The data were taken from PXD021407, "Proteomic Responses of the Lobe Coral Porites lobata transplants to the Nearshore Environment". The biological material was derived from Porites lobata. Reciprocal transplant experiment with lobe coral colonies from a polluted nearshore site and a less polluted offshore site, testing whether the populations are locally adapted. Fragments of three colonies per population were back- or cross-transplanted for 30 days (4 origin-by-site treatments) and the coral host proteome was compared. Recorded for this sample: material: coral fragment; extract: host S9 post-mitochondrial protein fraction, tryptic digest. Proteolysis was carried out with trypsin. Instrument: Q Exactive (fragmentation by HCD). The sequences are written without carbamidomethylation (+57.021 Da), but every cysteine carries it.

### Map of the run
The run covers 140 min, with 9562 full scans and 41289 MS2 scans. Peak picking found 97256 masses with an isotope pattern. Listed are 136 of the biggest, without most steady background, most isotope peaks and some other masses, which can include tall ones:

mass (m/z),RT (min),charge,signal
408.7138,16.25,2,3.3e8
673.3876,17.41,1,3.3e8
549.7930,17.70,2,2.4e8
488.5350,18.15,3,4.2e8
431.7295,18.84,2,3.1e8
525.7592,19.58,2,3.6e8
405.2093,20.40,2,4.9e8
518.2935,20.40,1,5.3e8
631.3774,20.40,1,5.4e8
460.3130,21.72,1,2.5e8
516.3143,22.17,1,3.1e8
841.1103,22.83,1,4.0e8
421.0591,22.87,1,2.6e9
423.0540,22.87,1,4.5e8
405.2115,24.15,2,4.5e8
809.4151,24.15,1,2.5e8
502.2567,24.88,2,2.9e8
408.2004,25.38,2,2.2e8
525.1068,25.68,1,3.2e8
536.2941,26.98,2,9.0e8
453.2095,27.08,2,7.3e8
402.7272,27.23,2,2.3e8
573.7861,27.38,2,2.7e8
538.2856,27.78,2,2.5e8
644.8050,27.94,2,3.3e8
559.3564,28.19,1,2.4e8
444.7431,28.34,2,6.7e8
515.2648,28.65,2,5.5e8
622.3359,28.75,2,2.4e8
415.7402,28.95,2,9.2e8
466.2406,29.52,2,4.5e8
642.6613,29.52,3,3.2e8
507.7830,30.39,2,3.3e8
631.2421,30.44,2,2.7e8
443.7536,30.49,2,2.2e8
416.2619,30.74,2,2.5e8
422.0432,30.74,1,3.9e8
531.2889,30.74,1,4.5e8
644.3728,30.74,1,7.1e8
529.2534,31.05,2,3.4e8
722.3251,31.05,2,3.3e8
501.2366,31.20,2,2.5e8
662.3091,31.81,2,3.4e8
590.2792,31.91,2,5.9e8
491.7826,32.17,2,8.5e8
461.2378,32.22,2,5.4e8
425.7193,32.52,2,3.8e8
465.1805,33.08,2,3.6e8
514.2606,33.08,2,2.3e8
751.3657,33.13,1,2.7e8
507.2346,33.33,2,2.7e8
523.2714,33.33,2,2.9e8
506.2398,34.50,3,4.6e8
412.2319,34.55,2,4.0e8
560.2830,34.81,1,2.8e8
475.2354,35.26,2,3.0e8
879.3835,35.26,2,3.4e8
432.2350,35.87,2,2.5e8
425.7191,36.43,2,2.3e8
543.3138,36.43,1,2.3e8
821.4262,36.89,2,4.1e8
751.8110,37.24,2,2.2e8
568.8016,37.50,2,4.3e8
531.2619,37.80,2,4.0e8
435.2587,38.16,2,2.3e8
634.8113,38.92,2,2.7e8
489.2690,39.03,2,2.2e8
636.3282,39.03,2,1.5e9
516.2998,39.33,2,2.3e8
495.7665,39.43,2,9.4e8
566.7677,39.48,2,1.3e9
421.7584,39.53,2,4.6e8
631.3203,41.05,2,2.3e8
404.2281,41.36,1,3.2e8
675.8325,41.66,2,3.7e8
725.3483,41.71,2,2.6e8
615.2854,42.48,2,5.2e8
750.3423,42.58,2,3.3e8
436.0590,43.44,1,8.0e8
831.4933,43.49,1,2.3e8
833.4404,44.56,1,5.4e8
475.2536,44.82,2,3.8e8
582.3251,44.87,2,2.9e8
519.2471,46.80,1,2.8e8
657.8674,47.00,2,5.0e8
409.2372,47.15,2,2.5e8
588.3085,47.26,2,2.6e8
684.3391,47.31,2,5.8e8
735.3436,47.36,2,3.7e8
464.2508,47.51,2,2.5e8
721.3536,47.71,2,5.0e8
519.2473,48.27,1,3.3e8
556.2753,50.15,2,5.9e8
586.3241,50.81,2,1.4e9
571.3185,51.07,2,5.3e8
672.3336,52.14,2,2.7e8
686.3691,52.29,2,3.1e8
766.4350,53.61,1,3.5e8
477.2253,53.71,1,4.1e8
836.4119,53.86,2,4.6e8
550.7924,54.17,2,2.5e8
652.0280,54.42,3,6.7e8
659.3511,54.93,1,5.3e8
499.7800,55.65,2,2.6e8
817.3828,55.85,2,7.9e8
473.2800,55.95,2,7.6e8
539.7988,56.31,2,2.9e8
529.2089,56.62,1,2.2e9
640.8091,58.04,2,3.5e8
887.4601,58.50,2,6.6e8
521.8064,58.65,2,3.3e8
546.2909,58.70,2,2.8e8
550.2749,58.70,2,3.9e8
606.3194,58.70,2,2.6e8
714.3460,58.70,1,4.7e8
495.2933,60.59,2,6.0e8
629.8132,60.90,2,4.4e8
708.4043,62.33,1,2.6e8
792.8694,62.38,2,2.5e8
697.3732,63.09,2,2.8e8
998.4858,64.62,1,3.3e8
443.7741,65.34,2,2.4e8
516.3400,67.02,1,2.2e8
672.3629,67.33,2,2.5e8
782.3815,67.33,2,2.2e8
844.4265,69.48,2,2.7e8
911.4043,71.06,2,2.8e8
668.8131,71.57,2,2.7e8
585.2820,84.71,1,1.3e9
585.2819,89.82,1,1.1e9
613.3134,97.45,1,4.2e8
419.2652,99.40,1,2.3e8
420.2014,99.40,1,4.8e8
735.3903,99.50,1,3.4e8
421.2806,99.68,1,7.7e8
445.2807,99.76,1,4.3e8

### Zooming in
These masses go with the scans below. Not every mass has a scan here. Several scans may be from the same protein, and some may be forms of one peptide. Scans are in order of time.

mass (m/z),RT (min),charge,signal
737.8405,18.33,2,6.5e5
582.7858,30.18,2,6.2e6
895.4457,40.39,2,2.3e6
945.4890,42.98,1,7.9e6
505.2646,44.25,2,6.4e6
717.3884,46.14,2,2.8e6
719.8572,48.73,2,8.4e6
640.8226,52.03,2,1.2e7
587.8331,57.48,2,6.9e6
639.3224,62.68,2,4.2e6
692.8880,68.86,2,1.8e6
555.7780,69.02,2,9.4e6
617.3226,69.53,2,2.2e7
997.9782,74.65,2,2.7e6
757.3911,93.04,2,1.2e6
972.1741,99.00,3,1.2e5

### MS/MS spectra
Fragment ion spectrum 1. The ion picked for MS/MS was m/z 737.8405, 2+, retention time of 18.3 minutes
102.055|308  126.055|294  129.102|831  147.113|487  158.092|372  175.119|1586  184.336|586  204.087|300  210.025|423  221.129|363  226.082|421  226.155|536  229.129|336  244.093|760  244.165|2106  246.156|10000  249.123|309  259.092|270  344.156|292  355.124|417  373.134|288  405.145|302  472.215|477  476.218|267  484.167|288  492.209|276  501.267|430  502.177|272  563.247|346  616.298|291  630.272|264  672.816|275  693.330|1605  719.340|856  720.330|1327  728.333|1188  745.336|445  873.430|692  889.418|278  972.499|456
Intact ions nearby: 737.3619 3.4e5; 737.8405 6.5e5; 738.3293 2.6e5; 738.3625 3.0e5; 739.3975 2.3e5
Putative peptide: ENEEVKEDEQPK at M+1, 99%
Matched peaks: a1 (102.055), y1-H2O (129.102), y1 (147.113), b2-H2O (226.082), y2-H2O (226.155), b2 (244.093), y2 (244.165), b3-H2O (355.124), b3 (373.134), b4-H2O (484.167), y4 (501.267), b4 (502.177), y5 (616.298), y11++ (672.816), parent-H2O++ (728.333), y6 (745.336), y7 (873.430), y8 (972.499)

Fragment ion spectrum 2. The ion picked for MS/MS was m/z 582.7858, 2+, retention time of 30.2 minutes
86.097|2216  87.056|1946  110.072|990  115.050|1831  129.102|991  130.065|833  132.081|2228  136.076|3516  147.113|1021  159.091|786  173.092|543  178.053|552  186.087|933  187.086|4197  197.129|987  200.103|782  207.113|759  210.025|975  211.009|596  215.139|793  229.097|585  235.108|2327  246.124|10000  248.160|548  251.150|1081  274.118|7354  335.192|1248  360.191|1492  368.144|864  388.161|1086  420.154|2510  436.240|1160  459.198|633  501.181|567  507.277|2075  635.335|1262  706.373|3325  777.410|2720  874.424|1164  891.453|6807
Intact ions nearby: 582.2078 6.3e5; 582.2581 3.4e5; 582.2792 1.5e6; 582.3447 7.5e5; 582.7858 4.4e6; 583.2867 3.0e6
Putative peptide: SWNAAQATSTK, 99%
Matched peaks: imm(N) (87.056), y1-H2O (129.102), y1 (147.113), imm(W) (159.091), int. AT (173.092), int. NA (186.087), int. AQ (200.103), a2 (246.124), y2 (248.160), b2 (274.118), y3 (335.192), b3 (388.161), y4 (436.240), b4 (459.198), y5 (507.277), y6 (635.335), y7 (706.373), y8 (777.410), y9-NH3 (874.424), y9 (891.453)

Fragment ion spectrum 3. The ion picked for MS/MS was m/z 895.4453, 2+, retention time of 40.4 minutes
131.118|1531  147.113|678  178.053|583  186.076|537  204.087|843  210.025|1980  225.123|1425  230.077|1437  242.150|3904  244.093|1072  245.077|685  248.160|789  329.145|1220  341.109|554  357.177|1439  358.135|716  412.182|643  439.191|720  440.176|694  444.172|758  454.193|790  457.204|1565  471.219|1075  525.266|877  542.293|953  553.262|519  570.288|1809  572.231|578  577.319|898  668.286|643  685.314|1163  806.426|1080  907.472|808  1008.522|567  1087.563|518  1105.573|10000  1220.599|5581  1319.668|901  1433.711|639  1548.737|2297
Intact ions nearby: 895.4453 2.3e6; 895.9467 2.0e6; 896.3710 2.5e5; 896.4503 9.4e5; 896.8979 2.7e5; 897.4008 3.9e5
Putative peptide: IQDNVDPTTTQSELTK, 99%
Matched peaks: y1 (147.113), b2-NH3 (225.123), int. DN (230.077), b2 (242.150), int. QD (244.093), y2 (248.160), int. DNV (329.145), b3 (357.177), int. QDN (358.135), int. DNVD (444.172), b4-NH3 (454.193), int. QDNV (457.204), b4 (471.219), a5 (542.293), b5-NH3 (553.262), b5 (570.288), y5 (577.319), b6-NH3 (668.286), b6 (685.314), y7 (806.426), y8 (907.472), y9 (1008.522), y10-H2O (1087.563), y10 (1105.573), y11 (1220.599), y12 (1319.668), y13 (1433.711), y14 (1548.737)

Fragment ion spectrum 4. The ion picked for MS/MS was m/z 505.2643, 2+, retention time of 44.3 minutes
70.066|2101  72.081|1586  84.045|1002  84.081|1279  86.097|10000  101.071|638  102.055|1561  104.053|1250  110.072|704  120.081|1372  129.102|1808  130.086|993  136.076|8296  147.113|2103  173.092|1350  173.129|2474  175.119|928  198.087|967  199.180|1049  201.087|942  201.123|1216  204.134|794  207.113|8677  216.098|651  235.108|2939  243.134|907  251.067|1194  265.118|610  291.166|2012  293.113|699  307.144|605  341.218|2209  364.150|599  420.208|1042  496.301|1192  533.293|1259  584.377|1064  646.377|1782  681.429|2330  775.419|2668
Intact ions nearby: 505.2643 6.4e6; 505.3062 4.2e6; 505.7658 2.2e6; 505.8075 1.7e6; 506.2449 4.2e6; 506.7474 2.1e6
Putative peptide: AYELLESGK, 99%
Matched peaks: imm(E-H2O) (84.045), imm(K-NH3) (84.081), imm(L/I) (86.097), imm(E) (102.055), y1-H2O (129.102), y1-NH3 (130.086), imm(Y) (136.076), y1 (147.113), y2 (204.134), a2 (207.113), b2 (235.108), int. EL (243.134), int. YE-CO (265.118), y3 (291.166), int. YE (293.113), b3 (364.150), y4 (420.208), y5 (533.293), y6 (646.377), y7 (775.419)

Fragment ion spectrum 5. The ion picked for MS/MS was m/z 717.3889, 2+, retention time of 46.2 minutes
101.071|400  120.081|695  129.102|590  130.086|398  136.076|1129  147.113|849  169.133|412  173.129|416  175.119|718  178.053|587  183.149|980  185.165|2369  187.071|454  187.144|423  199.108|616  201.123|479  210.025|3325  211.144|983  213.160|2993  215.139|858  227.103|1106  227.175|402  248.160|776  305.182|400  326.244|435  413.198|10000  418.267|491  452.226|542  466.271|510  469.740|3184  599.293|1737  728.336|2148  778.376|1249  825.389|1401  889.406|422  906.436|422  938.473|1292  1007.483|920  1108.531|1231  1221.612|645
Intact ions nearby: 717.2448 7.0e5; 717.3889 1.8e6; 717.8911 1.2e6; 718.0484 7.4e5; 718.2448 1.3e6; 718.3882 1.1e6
Putative peptide: VLLTTQGQDMVTK, 99%
Matched peaks: imm(Q) (101.071), y1-H2O (129.102), y1-NH3 (130.086), y1 (147.113), a2 (185.165), b2 (213.160), y2 (248.160), b3 (326.244), y7 (778.376), y8-NH3 (889.406), y8 (906.436), y9 (1007.483), y10 (1108.531), y11 (1221.612)

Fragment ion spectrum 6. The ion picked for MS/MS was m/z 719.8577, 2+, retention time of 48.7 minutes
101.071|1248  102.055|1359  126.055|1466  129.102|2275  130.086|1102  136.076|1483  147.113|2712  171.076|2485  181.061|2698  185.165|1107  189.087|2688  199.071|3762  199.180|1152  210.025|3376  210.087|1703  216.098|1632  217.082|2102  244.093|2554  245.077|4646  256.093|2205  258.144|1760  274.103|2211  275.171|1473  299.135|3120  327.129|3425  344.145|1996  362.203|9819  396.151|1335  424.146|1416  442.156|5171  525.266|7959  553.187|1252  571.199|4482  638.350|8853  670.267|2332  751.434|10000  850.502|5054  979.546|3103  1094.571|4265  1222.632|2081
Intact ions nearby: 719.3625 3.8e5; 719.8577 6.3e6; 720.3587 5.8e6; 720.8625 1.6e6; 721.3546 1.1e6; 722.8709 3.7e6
Putative peptide: ESGADEVILYSQK, 99%
Matched peaks: imm(Q) (101.071), a1 (102.055), y1-H2O (129.102), y1-NH3 (130.086), imm(Y) (136.076), y1 (147.113), a2 (189.087), b2-H2O (199.071), int. SQ (216.098), b2 (217.082), int. GAD (244.093), int. DE (245.077), b3-H2O (256.093), y2-NH3 (258.144), b3 (274.103), y2 (275.171), b4-H2O (327.129), int. DEV (344.145), y3 (362.203), b5-H2O (442.156), y4 (525.266), b6-H2O (571.199), y5 (638.350), b7-H2O (670.267), y6 (751.434), y7 (850.502), y8 (979.546), y9 (1094.571), y11 (1222.632)

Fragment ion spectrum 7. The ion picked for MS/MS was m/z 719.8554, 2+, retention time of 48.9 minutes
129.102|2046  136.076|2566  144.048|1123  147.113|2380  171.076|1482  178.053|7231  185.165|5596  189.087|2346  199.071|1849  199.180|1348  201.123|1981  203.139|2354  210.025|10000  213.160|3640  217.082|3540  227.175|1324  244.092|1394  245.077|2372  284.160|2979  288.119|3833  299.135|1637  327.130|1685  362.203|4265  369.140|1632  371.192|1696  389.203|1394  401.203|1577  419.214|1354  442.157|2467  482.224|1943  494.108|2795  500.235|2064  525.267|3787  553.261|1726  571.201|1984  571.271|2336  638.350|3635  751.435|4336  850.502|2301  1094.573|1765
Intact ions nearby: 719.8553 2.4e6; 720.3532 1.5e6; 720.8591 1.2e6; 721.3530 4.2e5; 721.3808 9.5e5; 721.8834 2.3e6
The same precursor as scan 6 and at about the same time. Recurring here: scan 6's b2, y1, y3, y4, y5, y6, y7 and y9.
Putative peptide: ESGADEVILYSQK, 99%
Matched peaks: y1-H2O (129.102), imm(Y) (136.076), y1 (147.113), a2 (189.087), b2-H2O (199.071), b2 (217.082), int. GAD (244.092), b4-H2O (327.130), y3 (362.203), b5-H2O (442.157), y4 (525.267), b6-H2O (571.201), y5 (638.350), y6 (751.435), y7 (850.502), y9 (1094.573)

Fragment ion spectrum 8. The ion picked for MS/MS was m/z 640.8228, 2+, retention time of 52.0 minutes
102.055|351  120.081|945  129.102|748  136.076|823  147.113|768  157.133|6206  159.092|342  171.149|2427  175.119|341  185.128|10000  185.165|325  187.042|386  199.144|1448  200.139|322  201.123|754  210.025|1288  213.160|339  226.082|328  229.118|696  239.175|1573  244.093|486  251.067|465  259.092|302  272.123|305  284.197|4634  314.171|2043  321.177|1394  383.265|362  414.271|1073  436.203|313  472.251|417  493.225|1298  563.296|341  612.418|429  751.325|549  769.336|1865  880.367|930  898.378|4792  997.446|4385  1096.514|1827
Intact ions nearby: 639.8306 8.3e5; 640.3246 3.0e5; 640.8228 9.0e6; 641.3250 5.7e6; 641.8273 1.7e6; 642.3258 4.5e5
Putative peptide: ALVVEEFGDSSK, 99%
Matched peaks: imm(E) (102.055), imm(F) (120.081), y1-H2O (129.102), y1 (147.113), a2 (157.133), int. VV-CO (171.149), b2 (185.128), int. LV-CO (185.165), int. VV (199.144), int. VE-CO (201.123), int. LV (213.160), int. VE (229.118), int. EE (259.092), b3 (284.197), y3 (321.177), b4 (383.265), y4 (436.203), y5 (493.225), y7-H2O (751.325), y7 (769.336), y8-H2O (880.367), y8 (898.378), y9 (997.446), y10 (1096.514)

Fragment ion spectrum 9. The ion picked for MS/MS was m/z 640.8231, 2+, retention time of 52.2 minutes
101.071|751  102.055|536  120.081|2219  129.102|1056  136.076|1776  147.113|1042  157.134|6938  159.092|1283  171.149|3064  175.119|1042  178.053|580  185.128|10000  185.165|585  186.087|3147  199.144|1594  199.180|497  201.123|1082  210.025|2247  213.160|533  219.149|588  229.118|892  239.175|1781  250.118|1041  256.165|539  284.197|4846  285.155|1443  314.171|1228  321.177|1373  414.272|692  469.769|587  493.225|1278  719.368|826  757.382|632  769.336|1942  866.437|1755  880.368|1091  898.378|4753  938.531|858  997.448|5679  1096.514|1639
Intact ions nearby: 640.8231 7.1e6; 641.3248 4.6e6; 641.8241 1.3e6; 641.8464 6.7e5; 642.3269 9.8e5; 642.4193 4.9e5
Same precursor as scan 8 and at about the same time. Recurring here: that scan's b3, y1, y3, y5, y7, y8, y9 and y10.
Putative peptide: ALVVEEFGDSSK, 99%
Matched peaks: imm(E) (102.055), imm(F) (120.081), y1-H2O (129.102), y1 (147.113), a2 (157.134), int. VV-CO (171.149), b2 (185.128), int. LV-CO (185.165), int. VV (199.144), int. VE-CO (201.123), int. LV (213.160), int. VE (229.118), b3 (284.197), y3 (321.177), y5 (493.225), y7 (769.336), y8-H2O (880.368), y8 (898.378), y9 (997.448), y10 (1096.514)

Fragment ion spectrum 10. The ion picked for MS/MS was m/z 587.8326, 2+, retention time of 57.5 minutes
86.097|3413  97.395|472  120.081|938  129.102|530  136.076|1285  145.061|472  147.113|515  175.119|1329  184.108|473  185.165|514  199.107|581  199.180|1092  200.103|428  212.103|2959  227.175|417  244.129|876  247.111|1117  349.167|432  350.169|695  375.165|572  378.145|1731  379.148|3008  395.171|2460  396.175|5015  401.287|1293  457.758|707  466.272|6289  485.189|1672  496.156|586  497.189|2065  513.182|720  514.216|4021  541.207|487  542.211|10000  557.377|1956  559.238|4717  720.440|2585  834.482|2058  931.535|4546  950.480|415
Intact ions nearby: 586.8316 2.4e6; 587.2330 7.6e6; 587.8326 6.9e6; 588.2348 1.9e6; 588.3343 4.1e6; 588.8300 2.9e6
Putative peptide: SGVPNYGVLIR, 99%
Matched peaks: imm(L/I) (86.097), imm(Y) (136.076), b2 (145.061), y1 (175.119), b3 (244.129), int. PNY (375.165), y3 (401.287), y8-NH3++ (457.758), y8++ (466.272), y5 (557.377), y6 (720.440), y7 (834.482), y8 (931.535)

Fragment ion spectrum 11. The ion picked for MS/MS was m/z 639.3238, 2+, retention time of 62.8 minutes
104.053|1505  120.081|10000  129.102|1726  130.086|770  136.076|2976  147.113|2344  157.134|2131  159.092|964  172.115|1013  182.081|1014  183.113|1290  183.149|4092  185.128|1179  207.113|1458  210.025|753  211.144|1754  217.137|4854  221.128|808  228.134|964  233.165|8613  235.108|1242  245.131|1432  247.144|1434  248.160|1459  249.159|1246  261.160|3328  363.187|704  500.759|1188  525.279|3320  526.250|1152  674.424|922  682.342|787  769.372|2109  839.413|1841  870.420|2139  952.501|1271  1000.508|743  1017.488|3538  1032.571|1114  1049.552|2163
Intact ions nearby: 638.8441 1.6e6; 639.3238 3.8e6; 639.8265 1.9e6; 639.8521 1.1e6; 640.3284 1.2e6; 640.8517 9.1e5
Putative peptide: LFFTSGVYDTK, 99%
Matched peaks: imm(F) (120.081), y1-H2O (129.102), y1-NH3 (130.086), imm(Y) (136.076), y1 (147.113), a2 (233.165), y2 (248.160), b2 (261.160), y3 (363.187), y4 (526.250), y6 (682.342), y7 (769.372), y8 (870.420), y9 (1017.488)
Likely also present: GAVPLDTLTFDK/2 at m/z 638.84, with b3 (228.134), y7 (839.413), y8 (952.501), y9 (1049.552)

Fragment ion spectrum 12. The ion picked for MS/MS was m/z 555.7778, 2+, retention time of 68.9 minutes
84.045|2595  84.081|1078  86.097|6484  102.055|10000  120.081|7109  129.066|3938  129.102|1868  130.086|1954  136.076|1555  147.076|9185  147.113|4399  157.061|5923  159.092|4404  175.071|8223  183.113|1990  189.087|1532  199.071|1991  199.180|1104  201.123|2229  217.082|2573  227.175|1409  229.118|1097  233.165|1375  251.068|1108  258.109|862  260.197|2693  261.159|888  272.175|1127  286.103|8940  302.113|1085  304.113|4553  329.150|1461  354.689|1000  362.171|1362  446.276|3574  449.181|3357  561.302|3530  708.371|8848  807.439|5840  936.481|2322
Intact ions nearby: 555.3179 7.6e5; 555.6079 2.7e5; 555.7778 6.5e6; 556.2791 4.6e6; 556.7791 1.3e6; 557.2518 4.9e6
Putative peptide: SSEVFDWIK, 99%
Matched peaks: imm(E-H2O) (84.045), imm(K-NH3) (84.081), imm(L/I) (86.097), imm(E) (102.055), imm(F) (120.081), y1-H2O (129.102), y1-NH3 (130.086), a2 (147.076), y1 (147.113), b2-H2O (157.061), imm(W) (159.092), b2 (175.071), int. SE-CO (189.087), int. SE-H2O (199.071), int. EV-CO (201.123), int. SE (217.082), int. EV (229.118), y2 (260.197), b3-H2O (286.103), int. DW (302.113), b3 (304.113), y5++ (354.689), int. VFD (362.171), y3 (446.276), int. FDW (449.181), y4 (561.302), y5 (708.371), y6 (807.439), y7 (936.481)

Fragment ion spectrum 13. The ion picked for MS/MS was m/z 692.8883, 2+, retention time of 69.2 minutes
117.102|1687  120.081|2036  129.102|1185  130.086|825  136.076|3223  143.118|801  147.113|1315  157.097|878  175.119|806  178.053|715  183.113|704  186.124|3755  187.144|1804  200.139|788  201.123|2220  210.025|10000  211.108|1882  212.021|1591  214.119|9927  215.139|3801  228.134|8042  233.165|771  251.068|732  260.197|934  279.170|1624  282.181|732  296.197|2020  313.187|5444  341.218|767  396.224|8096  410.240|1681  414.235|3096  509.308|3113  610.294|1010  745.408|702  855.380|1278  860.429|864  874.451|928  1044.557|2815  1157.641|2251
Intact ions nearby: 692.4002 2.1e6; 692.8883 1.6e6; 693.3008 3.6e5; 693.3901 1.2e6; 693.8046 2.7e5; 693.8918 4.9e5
Putative peptide: VQIGLEELQDLK, 99%
Matched peaks: y1-H2O (129.102), y1-NH3 (130.086), y1 (147.113), a2 (200.139), b2-NH3 (211.108), b2 (228.134), y2 (260.197), b3 (341.218), y6 (745.408), y7 (874.451), y9 (1044.557), y10 (1157.641)

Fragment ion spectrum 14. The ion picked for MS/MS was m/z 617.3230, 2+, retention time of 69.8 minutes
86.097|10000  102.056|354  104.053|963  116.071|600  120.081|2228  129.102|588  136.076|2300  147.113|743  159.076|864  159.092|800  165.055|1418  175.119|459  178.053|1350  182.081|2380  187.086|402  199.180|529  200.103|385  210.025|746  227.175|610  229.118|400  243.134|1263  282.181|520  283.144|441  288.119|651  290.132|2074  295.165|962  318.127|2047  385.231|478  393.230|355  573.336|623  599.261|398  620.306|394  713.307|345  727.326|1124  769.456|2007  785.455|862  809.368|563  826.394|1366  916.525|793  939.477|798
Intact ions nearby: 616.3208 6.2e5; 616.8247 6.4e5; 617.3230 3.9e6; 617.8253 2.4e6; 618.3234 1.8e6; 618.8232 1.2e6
Putative peptide: no reliable match

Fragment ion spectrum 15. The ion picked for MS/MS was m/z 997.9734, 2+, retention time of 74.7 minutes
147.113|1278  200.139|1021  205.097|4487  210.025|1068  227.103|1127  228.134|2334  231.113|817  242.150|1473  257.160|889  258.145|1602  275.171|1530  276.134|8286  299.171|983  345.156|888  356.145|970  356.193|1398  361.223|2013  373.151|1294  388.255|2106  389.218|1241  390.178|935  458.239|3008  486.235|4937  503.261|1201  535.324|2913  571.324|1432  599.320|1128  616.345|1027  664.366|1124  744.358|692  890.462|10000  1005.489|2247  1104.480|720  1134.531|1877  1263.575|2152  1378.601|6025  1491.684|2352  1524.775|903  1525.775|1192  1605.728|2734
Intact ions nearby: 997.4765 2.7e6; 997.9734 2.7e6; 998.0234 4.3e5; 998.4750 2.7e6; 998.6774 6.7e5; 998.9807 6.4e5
Putative peptide: FGALNLDEEDPEEFLQK at M+1, 99%
Matched peaks: y1 (147.113), int. LN-CO (200.139), b2 (205.097), int. PE (227.103), int. LN (228.134), int. LQ (242.150), y2-H2O (257.160), y2-NH3 (258.145), y2 (275.171), b3 (276.134), int. ALN (299.171), int. PEE (356.145), int. GALN (356.193), a4 (361.223), y3 (388.255), b4 (389.218), b5-NH3 (486.235), b5 (503.261), y4 (535.324), b6-NH3 (599.320), b6 (616.345), y5 (664.366), int. PEEFLQ (744.358), y7 (890.462), y8 (1005.489), b10 (1104.480), y9 (1134.531), y10 (1263.575), y11 (1378.601), y12 (1491.684), y13 (1605.728)

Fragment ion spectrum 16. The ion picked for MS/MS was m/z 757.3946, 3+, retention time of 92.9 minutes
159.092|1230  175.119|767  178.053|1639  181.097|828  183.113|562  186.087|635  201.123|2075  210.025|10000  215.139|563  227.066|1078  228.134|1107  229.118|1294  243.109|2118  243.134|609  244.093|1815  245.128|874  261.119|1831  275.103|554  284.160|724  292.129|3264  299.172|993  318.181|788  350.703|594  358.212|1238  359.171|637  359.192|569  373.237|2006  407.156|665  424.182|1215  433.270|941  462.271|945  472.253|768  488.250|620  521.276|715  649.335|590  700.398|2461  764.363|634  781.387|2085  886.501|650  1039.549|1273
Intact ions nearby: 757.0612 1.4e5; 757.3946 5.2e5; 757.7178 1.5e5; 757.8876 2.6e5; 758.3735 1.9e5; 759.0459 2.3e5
Putative peptide: NALTTLSTIAEDPTFASEFIK at M+1, 60%
Matched peaks: b2 (186.087), b3 (299.172), y9 (1039.549)

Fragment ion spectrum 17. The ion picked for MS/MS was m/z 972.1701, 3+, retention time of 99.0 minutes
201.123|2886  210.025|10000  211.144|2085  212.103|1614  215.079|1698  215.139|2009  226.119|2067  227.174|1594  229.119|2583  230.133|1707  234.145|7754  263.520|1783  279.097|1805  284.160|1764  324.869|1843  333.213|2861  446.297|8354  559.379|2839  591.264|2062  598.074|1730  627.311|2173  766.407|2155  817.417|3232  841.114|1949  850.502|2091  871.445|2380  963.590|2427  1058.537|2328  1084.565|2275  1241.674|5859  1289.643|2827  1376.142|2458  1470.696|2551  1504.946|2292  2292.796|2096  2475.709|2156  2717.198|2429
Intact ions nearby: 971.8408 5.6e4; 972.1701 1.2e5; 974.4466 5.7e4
Putative peptide: LGVTQDTTLEGSTQ[+0.9840]QLDYLQYLLVSK, 40%; LGVTQDTTLEGSTQQ[+0.9840]LDYLQYLLVSK, 35%; LGVTQDTTLEGSTQQLDYLQYLLVSK at M+1, 5%
Matched peaks for the leading candidate: y4-NH3++ (215.139), y2 (234.145), y3 (333.213), y4 (446.297), y5 (559.379), y7 (850.502), y8 (963.590), b10 (1058.537), y10 (1241.674)

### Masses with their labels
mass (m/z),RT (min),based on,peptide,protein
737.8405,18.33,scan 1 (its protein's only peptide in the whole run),ENEEVKEDEQPK at M+1,Hyaluronan/mRNA-binding protein domain-containing protein (A0ABN8QXK8) (rests on one peptide)
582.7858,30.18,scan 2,SWNAAQATSTK,TGF-beta propeptide domain-containing protein (A0ABN8MPN3)
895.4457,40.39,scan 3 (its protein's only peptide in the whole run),IQDNVDPTTTQSELTK,Protein FAM136A (A0ABN8NXD5) (rests on one peptide)
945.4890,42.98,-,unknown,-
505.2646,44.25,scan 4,AYELLESGK,a variant or close relative of Enoyl reductase (ER) domain-containing protein (A0ABN8N596)
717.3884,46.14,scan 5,VLLTTQGQDMVTK,"Dynein heavy chain, cytoplasmic (A0ABN8QU22)"
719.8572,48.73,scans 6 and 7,ESGADEVILYSQK,Enoyl reductase (ER) domain-containing protein (A0ABN8N596)
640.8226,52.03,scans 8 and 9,ALVVEEFGDSSK,Enoyl reductase (ER) domain-containing protein (A0ABN8N596)
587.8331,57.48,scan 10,SGVPNYGVLIR,TGF-beta propeptide domain-containing protein (A0ABN8MPN3)
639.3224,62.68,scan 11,LFFTSGVYDTK,CUB domain-containing protein (A0ABN8P3F2)
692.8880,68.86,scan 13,VQIGLEELQDLK,"Dynein heavy chain, cytoplasmic (A0ABN8QU22)"
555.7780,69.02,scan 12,SSEVFDWIK,Enoyl reductase (ER) domain-containing protein (A0ABN8N596)
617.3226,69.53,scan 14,unknown,-
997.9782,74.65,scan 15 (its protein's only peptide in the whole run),FGALNLDEEDPEEFLQK at M+1,Hyaluronan/mRNA-binding protein domain-containing protein (A0ABN8QXK8) (rests on one peptide)
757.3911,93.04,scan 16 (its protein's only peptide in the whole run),NALTTLSTIAEDPTFASEFIK at M+1 (uncertain),"ELMO domain-containing protein (A0ABN8QC40), if the peptide is right (rests on one peptide)"
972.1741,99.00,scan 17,LGVTQDTTLEGSTQ[+0.9840]QLDYLQYLLVSK (uncertain),TGF-beta propeptide domain-containing protein (A0ABN8MPN3)

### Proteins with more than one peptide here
- Scans 1 and 15: 2 peptides of Hyaluronan/mRNA-binding protein domain-containing protein (PLOB_00012164, A0ABN8QXK8). These scans cover residues 14-30 and 260-271 of its 404 residues.
- Scans 2, 10 and 17: 3 peptides of TGF-beta propeptide domain-containing protein (PLOB_00000213, A0ABN8MPN3). These scans cover residues 33-58, 121-131 and 183-193 of its 225 residues.
- Scans 4, 6, 7, 8, 9 and 12: 4 peptides of Enoyl reductase (ER) domain-containing protein (PLOB_00000659, A0ABN8N596) or of its close relatives.
- Scans 5 and 13: 2 peptides of Dynein heavy chain, cytoplasmic (PLOB_00008978, A0ABN8QU22). These scans cover residues 1327-1338 and 4336-4348 of its 4660 residues.